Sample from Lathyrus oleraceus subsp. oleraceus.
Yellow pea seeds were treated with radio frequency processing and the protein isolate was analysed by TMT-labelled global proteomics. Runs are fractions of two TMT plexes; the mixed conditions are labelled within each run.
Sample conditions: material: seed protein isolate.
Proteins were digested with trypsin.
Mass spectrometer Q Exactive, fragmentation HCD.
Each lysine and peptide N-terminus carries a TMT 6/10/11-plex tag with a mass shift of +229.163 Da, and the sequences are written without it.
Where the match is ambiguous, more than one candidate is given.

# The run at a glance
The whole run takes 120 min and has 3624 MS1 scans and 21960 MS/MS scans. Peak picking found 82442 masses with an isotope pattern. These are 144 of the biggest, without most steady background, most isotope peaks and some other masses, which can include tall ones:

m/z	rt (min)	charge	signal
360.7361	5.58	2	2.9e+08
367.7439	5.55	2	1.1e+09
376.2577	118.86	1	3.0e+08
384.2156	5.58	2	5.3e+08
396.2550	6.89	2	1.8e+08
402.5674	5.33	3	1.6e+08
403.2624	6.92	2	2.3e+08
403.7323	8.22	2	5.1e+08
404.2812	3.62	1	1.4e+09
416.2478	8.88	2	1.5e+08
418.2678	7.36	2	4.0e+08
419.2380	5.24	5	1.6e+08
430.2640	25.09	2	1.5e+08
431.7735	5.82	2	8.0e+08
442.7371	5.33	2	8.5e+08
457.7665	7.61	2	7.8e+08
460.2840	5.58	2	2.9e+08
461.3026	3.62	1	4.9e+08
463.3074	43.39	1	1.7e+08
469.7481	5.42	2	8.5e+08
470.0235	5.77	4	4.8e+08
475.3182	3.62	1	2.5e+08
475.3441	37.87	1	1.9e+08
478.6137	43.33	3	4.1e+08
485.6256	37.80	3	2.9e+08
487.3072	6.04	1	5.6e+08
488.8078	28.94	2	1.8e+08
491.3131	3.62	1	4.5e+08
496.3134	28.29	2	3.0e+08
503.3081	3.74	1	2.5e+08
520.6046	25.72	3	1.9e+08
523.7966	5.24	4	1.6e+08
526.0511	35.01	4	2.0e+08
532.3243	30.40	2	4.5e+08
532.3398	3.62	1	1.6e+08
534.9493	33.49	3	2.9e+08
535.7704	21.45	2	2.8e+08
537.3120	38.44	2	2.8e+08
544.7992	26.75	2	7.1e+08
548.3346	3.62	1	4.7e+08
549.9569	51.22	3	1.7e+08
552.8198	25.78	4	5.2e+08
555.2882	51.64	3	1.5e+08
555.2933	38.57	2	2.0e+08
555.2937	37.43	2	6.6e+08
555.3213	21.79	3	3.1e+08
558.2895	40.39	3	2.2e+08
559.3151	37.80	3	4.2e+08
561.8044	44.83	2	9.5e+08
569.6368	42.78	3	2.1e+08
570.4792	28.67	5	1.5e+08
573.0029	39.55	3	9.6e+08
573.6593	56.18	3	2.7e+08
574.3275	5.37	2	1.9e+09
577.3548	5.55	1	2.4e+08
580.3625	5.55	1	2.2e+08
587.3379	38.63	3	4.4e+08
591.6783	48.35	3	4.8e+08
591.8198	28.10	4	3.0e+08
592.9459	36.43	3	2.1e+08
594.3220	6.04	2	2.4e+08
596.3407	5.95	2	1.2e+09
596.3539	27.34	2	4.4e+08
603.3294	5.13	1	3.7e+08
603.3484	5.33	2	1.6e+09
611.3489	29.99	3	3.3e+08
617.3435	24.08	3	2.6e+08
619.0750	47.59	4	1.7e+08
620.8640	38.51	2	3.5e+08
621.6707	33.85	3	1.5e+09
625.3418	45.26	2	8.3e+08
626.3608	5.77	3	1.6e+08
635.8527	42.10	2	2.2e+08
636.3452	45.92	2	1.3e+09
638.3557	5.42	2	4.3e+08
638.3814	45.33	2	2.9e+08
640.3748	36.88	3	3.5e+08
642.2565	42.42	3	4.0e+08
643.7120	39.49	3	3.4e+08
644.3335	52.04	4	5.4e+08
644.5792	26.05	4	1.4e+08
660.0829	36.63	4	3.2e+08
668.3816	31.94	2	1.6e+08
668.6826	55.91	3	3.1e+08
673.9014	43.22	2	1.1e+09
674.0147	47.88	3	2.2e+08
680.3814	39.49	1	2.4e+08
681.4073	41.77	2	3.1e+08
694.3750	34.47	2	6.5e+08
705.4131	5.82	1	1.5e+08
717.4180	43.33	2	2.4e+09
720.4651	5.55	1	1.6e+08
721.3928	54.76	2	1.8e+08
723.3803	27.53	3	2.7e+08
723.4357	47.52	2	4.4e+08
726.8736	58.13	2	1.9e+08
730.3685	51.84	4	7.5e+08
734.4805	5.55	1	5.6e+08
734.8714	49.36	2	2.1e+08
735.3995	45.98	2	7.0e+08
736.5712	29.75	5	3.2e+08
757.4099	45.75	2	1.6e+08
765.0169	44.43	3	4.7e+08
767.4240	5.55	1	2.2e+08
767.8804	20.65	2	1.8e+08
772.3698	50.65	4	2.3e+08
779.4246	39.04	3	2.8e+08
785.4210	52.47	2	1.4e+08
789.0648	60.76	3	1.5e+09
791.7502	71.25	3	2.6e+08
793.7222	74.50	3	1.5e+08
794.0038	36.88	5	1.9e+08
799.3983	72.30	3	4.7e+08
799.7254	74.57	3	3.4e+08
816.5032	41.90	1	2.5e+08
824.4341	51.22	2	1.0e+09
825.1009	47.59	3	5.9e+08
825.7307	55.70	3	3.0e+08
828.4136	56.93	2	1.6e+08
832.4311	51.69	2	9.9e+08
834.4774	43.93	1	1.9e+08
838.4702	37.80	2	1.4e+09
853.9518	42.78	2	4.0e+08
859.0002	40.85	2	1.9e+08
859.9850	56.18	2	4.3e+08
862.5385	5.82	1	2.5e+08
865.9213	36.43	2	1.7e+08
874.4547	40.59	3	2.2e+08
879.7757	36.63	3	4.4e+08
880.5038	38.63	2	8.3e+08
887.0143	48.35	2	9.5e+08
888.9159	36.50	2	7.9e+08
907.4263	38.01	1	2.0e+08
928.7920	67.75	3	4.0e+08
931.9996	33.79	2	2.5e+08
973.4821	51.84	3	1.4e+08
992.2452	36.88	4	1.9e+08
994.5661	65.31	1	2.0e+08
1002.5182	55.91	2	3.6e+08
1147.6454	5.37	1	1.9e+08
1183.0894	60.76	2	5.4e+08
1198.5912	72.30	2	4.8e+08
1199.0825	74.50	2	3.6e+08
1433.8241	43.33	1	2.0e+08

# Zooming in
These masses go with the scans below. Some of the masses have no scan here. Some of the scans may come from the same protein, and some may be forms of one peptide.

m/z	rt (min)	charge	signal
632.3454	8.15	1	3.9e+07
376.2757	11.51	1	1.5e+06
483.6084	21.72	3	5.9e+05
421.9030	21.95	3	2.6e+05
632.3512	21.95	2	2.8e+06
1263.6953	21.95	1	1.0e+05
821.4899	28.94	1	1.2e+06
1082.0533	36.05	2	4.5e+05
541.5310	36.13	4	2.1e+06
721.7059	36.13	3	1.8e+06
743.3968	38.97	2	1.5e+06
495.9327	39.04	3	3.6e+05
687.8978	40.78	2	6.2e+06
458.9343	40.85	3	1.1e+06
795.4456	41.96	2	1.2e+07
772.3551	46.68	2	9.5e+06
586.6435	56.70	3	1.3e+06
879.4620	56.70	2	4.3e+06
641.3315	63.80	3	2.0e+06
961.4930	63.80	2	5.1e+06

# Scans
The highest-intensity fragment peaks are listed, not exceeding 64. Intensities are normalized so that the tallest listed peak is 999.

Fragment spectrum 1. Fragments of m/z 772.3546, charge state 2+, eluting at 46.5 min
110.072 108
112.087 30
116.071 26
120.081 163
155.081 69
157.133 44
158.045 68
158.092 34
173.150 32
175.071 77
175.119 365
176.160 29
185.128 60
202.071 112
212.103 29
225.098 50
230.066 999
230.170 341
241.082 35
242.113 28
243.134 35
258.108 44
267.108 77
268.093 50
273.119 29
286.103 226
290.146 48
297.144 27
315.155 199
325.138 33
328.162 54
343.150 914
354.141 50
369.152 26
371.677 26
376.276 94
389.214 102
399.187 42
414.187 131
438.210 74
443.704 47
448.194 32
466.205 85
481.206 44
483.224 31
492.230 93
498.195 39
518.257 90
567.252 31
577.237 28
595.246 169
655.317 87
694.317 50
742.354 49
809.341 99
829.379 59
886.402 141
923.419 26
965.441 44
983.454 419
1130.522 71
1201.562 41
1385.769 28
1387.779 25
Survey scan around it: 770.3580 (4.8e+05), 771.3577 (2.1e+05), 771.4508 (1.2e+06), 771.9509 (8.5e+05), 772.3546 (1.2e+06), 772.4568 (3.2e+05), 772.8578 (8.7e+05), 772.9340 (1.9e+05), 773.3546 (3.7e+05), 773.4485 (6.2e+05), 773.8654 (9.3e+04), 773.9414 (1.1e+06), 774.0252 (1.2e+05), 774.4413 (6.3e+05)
Ions assigned: none
First choice: unassigned

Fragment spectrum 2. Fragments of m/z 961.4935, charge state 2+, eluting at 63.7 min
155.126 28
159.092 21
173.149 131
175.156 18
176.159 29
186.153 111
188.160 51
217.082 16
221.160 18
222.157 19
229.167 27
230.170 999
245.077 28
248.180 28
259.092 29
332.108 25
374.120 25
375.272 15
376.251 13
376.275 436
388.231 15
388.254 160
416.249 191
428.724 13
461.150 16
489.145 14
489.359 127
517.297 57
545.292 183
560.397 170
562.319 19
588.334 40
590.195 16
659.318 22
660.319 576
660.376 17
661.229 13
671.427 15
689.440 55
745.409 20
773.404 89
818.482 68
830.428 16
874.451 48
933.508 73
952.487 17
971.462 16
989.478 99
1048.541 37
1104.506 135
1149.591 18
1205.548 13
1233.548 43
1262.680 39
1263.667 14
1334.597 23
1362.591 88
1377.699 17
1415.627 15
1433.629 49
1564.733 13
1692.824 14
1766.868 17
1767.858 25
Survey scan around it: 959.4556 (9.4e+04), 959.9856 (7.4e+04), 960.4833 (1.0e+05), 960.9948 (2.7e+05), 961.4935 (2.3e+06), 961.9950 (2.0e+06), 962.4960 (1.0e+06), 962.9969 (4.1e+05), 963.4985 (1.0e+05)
Ions assigned: 376.275 = y1 +K; 489.359 = y2 +I; 560.397 = y3 +A; 689.440 = y4 +E; 818.482 = y5 +E; 933.508 = y6 +D; 1048.541 = y7 +D; 1149.591 = y8 +T; 1262.680 = y9 +L; 1377.699 = y10 +D; 416.249 = b1 +W; 545.292 = b2 +E; 660.319 = b3 +D; 773.404 = b4 +L; 874.451 = b5 +T; 989.478 = b6 +D; 1104.506 = b7 +D; 1233.548 = b8 +E; 1362.591 = b9 +E; 1433.629 = b10 +A; 671.427 = y4-H2O; 971.462 = b6-H2O; 1415.627 = b10-H2O; 388.254 = a1; 517.297 = a2; 745.409 = a4; 1205.548 = a8; 1334.597 = a9; 952.487 = parent-H2O 2+; 217.082 = TD internal; 245.077 = ED internal; 259.092 = EE internal; 332.108 = TDD internal; 374.120 = DEE internal; 461.150 = TDDE internal; 489.145 = DDEE internal; 159.092 = Imm-W; 230.170 = intact tag
First choice: WEDLTDDEEAIK
Estimated probability: 0.99

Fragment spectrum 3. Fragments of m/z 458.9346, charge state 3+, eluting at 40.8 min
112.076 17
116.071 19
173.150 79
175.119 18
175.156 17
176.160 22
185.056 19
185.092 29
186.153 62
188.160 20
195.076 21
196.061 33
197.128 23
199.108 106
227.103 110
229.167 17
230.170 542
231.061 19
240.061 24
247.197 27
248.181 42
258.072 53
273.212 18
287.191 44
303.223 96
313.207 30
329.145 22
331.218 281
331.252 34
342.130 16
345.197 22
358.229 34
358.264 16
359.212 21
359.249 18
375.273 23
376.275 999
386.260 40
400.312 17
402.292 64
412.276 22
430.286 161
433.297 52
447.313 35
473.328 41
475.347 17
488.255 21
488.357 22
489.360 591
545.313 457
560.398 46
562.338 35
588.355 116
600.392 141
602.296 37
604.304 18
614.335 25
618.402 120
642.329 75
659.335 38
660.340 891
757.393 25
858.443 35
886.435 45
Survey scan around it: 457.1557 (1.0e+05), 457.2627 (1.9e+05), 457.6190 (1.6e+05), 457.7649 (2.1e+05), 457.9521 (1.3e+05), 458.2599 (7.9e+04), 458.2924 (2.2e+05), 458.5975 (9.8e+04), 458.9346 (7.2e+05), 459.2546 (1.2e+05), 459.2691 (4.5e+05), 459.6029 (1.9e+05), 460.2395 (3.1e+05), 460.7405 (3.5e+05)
Ions assigned: 376.275 = y1 +K; 489.360 = y2 +I; 618.402 = y3 +E; 358.229 = y4 2+ +P; 331.218 = b1 +T; 430.286 = b2 +V; 545.313 = b3 +D; 660.340 = b4 +D; 757.393 = b5 +P; 886.435 = b6 +E; 358.264 = y1-H2O; 359.249 = y1-NH3; 600.392 = y3-H2O; 412.276 = b2-H2O; 642.329 = b4-H2O; 303.223 = a1; 402.292 = a2; 858.443 = a6; 199.108 = PE-CO internal; 227.103 = PE internal; 231.061 = DD internal; 342.130 = DPE internal; 230.170 = intact tag
First choice: TVDDPEIK
Estimated probability: 0.99

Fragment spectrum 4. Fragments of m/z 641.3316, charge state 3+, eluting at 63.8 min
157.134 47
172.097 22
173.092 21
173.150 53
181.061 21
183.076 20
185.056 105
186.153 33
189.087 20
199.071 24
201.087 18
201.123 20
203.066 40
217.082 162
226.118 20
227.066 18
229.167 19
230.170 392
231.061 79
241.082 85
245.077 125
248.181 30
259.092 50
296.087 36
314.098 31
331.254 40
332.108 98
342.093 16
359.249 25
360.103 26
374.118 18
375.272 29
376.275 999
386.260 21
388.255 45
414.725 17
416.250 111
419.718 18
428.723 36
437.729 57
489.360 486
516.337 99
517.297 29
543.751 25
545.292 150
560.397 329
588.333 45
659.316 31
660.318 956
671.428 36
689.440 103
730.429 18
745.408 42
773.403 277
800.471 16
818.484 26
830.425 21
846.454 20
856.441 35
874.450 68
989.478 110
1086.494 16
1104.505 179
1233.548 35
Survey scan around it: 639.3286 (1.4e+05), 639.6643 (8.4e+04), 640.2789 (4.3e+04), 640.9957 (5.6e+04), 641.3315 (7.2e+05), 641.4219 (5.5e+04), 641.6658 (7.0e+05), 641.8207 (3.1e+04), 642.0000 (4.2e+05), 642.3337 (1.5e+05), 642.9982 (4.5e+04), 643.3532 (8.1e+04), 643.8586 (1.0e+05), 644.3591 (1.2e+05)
The same neutral mass as scan 2, in a different charge state and at about the same time. The peaks in common include scan 2's b6, b7, b8, y1, y2, y3, y4 and y5.
Ions assigned: 376.275 = y1 +K; 489.360 = y2 +I; 560.397 = y3 +A; 689.440 = y4 +E; 818.484 = y5 +E; 416.250 = b1 +W; 545.292 = b2 +E; 660.318 = b3 +D; 773.403 = b4 +L; 874.450 = b5 +T; 989.478 = b6 +D; 1104.505 = b7 +D; 1233.548 = b8 +E; 359.249 = y1-NH3; 671.428 = y4-H2O; 800.471 = y5-H2O; 856.441 = b5-H2O; 1086.494 = b7-H2O; 388.255 = a1; 517.297 = a2; 745.408 = a4; 846.454 = a5; 173.092 = EA-CO internal; 183.076 = EA-H2O internal; 189.087 = TD-CO internal; 199.071 = TD-H2O internal; 201.087 = EA internal; 203.066 = DD-CO internal; 217.082 = TD internal; 227.066 = ED-H2O internal; 231.061 = DD internal; 241.082 = EE-H2O internal; 245.077 = ED internal; 259.092 = EE internal; 314.098 = TDD-H2O internal; 332.108 = TDD internal; 342.093 = DDE-H2O internal; 360.103 = DDE internal; 374.118 = DEE internal; 230.170 = intact tag
First choice: WEDLTDDEEAIK
Estimated probability: 0.99

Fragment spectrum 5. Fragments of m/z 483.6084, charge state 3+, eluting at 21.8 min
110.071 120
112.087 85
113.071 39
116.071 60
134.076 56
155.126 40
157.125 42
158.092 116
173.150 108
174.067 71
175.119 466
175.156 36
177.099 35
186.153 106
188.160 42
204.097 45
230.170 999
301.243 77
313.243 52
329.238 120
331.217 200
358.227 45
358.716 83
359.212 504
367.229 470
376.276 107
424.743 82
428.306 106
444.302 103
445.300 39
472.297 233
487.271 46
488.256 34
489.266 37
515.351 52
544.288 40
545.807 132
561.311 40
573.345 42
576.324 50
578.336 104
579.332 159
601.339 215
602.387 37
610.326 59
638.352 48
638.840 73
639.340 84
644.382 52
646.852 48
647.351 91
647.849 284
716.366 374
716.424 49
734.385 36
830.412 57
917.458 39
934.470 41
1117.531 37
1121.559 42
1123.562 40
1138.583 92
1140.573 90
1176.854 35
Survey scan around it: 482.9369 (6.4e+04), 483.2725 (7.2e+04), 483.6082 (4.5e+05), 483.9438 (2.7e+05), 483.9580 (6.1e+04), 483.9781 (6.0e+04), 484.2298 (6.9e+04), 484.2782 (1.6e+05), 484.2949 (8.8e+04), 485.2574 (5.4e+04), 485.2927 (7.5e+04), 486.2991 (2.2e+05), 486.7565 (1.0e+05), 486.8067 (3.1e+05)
Ions assigned: 175.119 = y1 +R; 367.229 = y4 2+ +NSK; 424.743 = y5 2+ +D; 489.266 = y6 2+ +E; 545.807 = y7 2+ +I; 359.212 = b1 +E; 472.297 = b2 +I; 601.339 = b3 +E; 716.366 = b4 +D; 830.412 = b5 +N; 158.092 = y1-NH3; 515.351 = y2-NH3; 602.387 = y3-NH3; 716.424 = y4-NH3; 358.227 = y4-H2O 2+; 358.716 = y4-NH3 2+; 331.217 = a1; 444.302 = a2; 573.345 = a3; 445.300 = SK internal; 112.087 = Imm-R-NH3; 230.170 = intact tag
First choice: EIEDNSKR
Estimated probability: 0.99

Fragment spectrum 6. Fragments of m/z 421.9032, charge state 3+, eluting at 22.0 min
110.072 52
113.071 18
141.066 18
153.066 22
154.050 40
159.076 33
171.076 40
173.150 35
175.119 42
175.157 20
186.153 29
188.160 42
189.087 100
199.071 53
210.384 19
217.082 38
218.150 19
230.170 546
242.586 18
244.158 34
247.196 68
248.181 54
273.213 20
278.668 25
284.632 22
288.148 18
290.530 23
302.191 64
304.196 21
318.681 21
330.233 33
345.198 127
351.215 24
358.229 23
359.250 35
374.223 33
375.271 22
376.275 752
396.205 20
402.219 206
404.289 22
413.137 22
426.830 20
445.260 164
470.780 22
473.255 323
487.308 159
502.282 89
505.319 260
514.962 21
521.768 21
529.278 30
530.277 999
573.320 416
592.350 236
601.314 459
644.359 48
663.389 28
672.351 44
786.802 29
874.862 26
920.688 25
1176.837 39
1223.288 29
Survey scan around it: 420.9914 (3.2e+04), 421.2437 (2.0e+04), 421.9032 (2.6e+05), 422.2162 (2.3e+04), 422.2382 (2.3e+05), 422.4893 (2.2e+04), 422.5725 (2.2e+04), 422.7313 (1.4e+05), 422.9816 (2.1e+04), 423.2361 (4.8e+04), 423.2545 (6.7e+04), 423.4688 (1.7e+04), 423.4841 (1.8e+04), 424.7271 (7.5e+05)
Ions assigned: 376.275 = y1 +K; 505.319 = y2 +E; 592.350 = y3 +S; 663.389 = y4 +A; 345.198 = b1 +D; 402.219 = b2 +G; 473.255 = b3 +A; 530.277 = b4 +G; 601.314 = b5 +A; 672.351 = b6 +A; 359.250 = y1-NH3; 487.308 = y2-H2O; 244.158 = y2-H2O 2+; 374.223 = a2; 445.260 = a3; 502.282 = a4; 573.320 = a5; 644.359 = a6; 141.066 = AS-H2O internal; 159.076 = AS internal; 189.087 = SE-CO internal; 199.071 = SE-H2O internal; 217.082 = SE internal; 230.170 = intact tag
First choice: DGAGAASEK
Estimated probability: 0.99

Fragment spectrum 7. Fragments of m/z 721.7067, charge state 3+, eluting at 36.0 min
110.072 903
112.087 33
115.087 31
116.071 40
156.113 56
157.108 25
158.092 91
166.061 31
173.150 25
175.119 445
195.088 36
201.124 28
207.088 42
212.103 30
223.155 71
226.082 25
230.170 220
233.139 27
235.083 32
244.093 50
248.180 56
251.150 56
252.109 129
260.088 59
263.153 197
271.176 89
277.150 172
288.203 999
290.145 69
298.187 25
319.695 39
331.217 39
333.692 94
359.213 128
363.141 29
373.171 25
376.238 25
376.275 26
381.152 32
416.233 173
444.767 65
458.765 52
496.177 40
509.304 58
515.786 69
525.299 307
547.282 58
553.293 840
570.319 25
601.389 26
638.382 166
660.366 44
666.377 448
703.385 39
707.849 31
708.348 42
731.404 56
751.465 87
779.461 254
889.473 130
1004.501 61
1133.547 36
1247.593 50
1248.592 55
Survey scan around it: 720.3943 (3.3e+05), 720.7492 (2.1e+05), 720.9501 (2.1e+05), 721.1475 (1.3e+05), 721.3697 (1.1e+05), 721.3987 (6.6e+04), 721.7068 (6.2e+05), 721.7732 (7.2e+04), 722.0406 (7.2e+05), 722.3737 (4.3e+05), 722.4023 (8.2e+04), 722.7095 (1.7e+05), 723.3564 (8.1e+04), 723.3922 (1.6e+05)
Ions assigned: 175.119 = y1 +R; 288.203 = y2 +I; 547.282 = y5 +SGD; 660.366 = y6 +I; 731.404 = y7 +A; 889.473 = y9 +GT; 1004.501 = y10 +D; 1133.547 = y11 +E; 1247.593 = y12 +N; 359.213 = b1 +E; 416.233 = b2 +G; 553.293 = b3 +H; 277.150 = b3 2+; 666.377 = b4 +L; 333.692 = b4 2+; 779.461 = b5 +L; 458.765 = b6 2+ +H; 515.786 = b7 2+ +N; 157.108 = y1-H2O; 158.092 = y1-NH3; 271.176 = y2-NH3; 707.849 = b11-H2O 2+; 708.348 = b11-NH3 2+; 331.217 = a1; 525.299 = a3; 638.382 = a4; 751.465 = a5; 195.088 = GH internal; 201.124 = IS internal; 223.155 = HL-CO internal; 226.082 = NE-H2O internal; 244.093 = NE internal; 251.150 = HL internal; 252.109 = HN internal; 260.088 = SGD internal; 363.141 = HNE-H2O internal; 373.171 = ISGD internal; 381.152 = HNE internal; 496.177 = HNED internal; 110.072 = Imm-H; 112.087 = Imm-R-NH3; 230.170 = intact tag; 1248.592 = y12 isotope
First choice: EGHLLHNEDGTAISGDIR
Estimated probability: 0.99

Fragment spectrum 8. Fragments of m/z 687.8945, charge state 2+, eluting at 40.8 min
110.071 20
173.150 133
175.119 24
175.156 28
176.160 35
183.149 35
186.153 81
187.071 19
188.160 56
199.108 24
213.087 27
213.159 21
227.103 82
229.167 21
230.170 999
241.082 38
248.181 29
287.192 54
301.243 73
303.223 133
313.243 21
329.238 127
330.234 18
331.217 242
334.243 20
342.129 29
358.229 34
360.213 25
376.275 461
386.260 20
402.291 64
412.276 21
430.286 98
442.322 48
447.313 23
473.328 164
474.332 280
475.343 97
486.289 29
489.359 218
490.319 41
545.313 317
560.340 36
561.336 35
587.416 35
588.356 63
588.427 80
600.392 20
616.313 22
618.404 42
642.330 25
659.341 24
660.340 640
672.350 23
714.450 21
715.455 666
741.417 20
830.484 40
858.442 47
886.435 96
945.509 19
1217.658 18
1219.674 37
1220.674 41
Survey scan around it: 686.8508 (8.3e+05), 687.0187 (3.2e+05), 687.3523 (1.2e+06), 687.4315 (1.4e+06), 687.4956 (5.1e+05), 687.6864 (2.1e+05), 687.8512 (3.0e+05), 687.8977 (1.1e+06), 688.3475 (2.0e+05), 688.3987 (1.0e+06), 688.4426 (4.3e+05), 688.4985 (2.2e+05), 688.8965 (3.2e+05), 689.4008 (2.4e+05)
Same neutral mass as scan 3, at another charge and at about the same time. Recurring here: that scan's b2, b3, b4, b6, y1, y2, y3 and y4 2+.
Ions assigned: 376.275 = y1 +K; 489.359 = y2 +I; 618.404 = y3 +E; 715.455 = y4 +P; 358.229 = y4 2+; 830.484 = y5 +D; 945.509 = y6 +D; 331.217 = b1 +T; 430.286 = b2 +V; 545.313 = b3 +D; 660.340 = b4 +D; 886.435 = b6 +PE; 600.392 = y3-H2O; 412.276 = b2-H2O; 642.330 = b4-H2O; 303.223 = a1; 402.291 = a2; 858.442 = a6; 199.108 = PE-CO internal; 213.087 = DP internal; 227.103 = PE internal; 342.129 = DPE internal; 230.170 = intact tag
First choice: TVDDPEIK
Estimated probability: 0.90

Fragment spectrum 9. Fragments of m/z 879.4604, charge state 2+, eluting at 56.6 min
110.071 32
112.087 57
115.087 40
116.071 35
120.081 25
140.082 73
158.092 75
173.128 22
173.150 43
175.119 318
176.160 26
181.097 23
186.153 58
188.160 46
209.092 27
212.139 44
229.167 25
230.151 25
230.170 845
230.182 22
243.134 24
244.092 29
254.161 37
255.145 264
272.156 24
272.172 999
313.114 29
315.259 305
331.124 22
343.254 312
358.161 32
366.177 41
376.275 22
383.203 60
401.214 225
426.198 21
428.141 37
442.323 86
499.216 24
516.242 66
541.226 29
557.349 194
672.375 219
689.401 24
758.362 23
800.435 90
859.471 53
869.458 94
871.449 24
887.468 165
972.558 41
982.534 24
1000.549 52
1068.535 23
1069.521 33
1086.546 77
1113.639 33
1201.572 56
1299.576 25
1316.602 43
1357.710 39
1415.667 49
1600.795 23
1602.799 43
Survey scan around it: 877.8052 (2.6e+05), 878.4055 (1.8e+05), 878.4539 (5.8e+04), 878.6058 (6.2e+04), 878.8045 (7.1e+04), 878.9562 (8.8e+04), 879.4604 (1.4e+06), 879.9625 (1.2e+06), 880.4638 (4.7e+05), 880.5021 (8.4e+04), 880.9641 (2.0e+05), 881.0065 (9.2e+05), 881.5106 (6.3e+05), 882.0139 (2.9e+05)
Ions assigned: 175.119 = y1 +R; 272.172 = y2 +P; 401.214 = y3 +E; 516.242 = y4 +D; 758.362 = y6 +LE; 871.449 = y7 +I; 1086.546 = y9 +QS; 1201.572 = y10 +D; 1316.602 = y11 +D; 1415.667 = y12 +V; 343.254 = b1 +I; 442.323 = b2 +V; 557.349 = b3 +D; 672.375 = b4 +D; 800.435 = b5 +Q; 887.468 = b6 +S; 1000.549 = b7 +I; 1113.639 = b8 +L; 1357.710 = b10 +ED; 158.092 = y1-NH3; 254.161 = y2-H2O; 255.145 = y2-NH3; 383.203 = y3-H2O; 499.216 = y4-NH3; 1068.535 = y9-H2O; 1069.521 = y9-NH3; 1299.576 = y11-NH3; 869.458 = b6-H2O; 982.534 = b7-H2O; 315.259 = a1; 859.471 = a6; 972.558 = a7; 243.134 = LE internal; 244.092 = DQ internal; 313.114 = DQS-H2O internal; 331.124 = DQS internal; 358.161 = LED internal; 112.087 = Imm-R-NH3; 230.170 = intact tag
First choice: IVDDQSILEDEPR
Estimated probability: 0.99

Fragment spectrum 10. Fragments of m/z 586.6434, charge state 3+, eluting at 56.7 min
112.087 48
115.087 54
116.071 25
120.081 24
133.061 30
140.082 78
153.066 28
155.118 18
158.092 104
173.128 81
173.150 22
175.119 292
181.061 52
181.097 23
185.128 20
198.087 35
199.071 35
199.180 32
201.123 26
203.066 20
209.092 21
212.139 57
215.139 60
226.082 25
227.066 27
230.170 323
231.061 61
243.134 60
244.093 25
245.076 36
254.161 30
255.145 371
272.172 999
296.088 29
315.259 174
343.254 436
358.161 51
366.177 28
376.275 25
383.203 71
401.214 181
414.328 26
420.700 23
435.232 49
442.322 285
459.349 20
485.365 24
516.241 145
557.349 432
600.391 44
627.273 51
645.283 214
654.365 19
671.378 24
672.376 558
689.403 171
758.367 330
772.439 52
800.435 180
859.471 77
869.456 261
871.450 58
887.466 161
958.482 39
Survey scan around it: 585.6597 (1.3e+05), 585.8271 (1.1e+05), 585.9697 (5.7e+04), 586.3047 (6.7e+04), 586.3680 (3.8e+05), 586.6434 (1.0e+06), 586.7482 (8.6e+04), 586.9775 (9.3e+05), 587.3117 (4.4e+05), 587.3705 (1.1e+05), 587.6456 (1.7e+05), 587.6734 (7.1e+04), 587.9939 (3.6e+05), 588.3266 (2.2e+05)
Same neutral mass as scan 9, at another charge and at about the same time. Recurring here: that scan's b5, b6, y1, y2, y3, y4, y6 and y7.
Ions assigned: 175.119 = y1 +R; 272.172 = y2 +P; 401.214 = y3 +E; 516.241 = y4 +D; 645.283 = y5 +E; 758.367 = y6 +L; 871.450 = y7 +I; 958.482 = y8 +S; 343.254 = b1 +I; 442.322 = b2 +V; 557.349 = b3 +D; 672.376 = b4 +D; 800.435 = b5 +Q; 887.466 = b6 +S; 158.092 = y1-NH3; 254.161 = y2-H2O; 255.145 = y2-NH3; 383.203 = y3-H2O; 627.273 = y5-H2O; 654.365 = b4-H2O; 869.456 = b6-H2O; 315.259 = a1; 414.328 = a2; 772.439 = a5; 859.471 = a6; 173.128 = SI-CO internal; 201.123 = SI internal; 203.066 = DD-CO internal; 215.139 = LE-CO internal; 227.066 = ED-H2O internal; 231.061 = DD internal; 243.134 = LE internal; 244.093 = DQ internal; 245.076 = ED internal; 358.161 = LED internal; 112.087 = Imm-R-NH3; 230.170 = intact tag
First choice: IVDDQSILEDEPR
Estimated probability: 0.99

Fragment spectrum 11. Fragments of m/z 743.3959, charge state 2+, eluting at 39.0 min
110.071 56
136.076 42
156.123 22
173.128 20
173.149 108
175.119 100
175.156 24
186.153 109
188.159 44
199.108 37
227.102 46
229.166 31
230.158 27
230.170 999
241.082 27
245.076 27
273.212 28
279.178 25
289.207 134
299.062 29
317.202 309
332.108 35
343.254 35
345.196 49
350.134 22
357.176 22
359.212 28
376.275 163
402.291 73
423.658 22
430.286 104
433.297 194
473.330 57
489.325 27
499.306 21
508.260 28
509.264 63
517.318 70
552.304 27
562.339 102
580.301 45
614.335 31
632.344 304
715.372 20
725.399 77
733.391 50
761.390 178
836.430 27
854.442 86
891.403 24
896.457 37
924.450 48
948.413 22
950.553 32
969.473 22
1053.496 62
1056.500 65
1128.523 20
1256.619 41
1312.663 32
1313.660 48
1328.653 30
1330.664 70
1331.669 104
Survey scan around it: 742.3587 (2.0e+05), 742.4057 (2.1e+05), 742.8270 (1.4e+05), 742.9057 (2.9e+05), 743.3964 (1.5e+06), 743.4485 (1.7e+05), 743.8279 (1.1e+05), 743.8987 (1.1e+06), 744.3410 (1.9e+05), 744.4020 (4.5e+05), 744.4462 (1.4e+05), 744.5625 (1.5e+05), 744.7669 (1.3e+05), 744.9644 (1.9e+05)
Ions assigned: 376.275 = y1 +K; 433.297 = y2 +G; 562.339 = y3 +E; 725.399 = y4 +Y; 854.442 = y5 +E; 969.473 = y6 +D; 1056.500 = y7 +S; 317.202 = b1 +S; 430.286 = b2 +L; 517.318 = b3 +S; 632.344 = b4 +D; 761.390 = b5 +E; 924.450 = b6 +Y; 1053.496 = b7 +E; 836.430 = y5-H2O; 499.306 = b3-H2O; 614.335 = b4-H2O; 289.207 = a1; 402.291 = a2; 489.325 = a3; 733.391 = a5; 896.457 = a6; 245.076 = DE internal; 332.108 = SDE internal; 350.134 = YEG internal; 136.076 = Imm-Y; 230.170 = intact tag
First choice: SLSDEYEGK
Estimated probability: 0.99

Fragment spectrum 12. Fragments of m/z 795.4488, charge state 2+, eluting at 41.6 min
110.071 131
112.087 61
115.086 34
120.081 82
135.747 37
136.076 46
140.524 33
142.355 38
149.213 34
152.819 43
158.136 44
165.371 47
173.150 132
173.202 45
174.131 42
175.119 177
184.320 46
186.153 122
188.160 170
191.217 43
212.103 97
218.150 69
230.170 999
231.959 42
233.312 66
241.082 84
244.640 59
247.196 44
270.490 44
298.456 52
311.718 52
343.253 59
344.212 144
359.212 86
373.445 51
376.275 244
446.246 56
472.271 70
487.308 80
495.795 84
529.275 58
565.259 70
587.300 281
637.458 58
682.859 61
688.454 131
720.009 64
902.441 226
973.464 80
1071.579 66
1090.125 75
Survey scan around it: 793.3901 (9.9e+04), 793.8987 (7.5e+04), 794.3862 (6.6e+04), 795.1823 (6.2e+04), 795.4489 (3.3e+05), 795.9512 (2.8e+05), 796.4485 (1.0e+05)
Ions assigned: 376.275 = y1 +K; 688.454 = y4 +AIQ; 344.212 = b1 +N; 472.271 = b2 +Q; 587.300 = b3 +D; 902.441 = b6 +VTD; 487.308 = y2-NH3; 230.170 = intact tag
First choice: NQDVTDAIQK
Estimated probability: 0.99

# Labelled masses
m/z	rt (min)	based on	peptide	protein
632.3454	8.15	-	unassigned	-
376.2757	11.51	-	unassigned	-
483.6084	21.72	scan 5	EIEDNSKR	Protein transport protein Sec31B (A0A9D4ZXQ5)
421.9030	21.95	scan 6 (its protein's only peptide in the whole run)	DGAGAASEK	Thioredoxin-like protein cxxs1 (A0A9D5H0M8) (rests on one peptide)
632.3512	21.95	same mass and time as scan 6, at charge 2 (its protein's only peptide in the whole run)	DGAGAASEK	Thioredoxin-like protein cxxs1 (A0A9D5H0M8) (rests on one peptide)
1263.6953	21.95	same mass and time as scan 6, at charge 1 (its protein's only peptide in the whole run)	DGAGAASEK	Thioredoxin-like protein cxxs1 (A0A9D5H0M8) (rests on one peptide)
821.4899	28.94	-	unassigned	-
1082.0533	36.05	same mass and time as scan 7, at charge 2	EGHLLHNEDGTAISGDIR	alphaDOX1
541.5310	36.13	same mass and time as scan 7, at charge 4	EGHLLHNEDGTAISGDIR	alphaDOX1
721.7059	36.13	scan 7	EGHLLHNEDGTAISGDIR	alphaDOX1
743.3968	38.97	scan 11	SLSDEYEGK	Protein transport protein Sec31B (A0A9D4ZXQ5)
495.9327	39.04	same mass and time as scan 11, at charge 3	SLSDEYEGK	Protein transport protein Sec31B (A0A9D4ZXQ5)
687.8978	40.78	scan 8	TVDDPEIK	ERBB-3 BINDING PROTEIN 1 (A0A9D4X406)
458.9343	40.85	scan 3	TVDDPEIK	ERBB-3 BINDING PROTEIN 1 (A0A9D4X406)
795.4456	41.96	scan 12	NQDVTDAIQK	ERBB-3 BINDING PROTEIN 1 (A0A9D4X406)
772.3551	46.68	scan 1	unassigned	-
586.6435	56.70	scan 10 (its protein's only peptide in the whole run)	IVDDQSILEDEPR	fructokinase (A0A9D4X4P7) (rests on one peptide)
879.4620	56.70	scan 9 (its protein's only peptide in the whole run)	IVDDQSILEDEPR	fructokinase (A0A9D4X4P7) (rests on one peptide)
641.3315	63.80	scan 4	WEDLTDDEEAIK	alphaDOX1
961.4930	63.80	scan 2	WEDLTDDEEAIK	alphaDOX1

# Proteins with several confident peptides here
- Scans 2, 4 and 7: 2 peptides of Alpha-dioxygenase PIOX (alphaDOX1, Q5GQ66). These scans cover residues 253-270 and 514-525 of its 643 residues.
- Scans 3, 8 and 12: 2 peptides of ERBB-3 BINDING PROTEIN 1 (KIW84_056729, A0A9D4X406). These scans cover residues 161-170 and 342-349 of its 396 residues.
- Scans 5 and 11: 2 peptides of Protein transport protein Sec31B (KIW84_075147, A0A9D4ZXQ5). These scans cover residues 693-701 and 1042-1049 of its 1120 residues.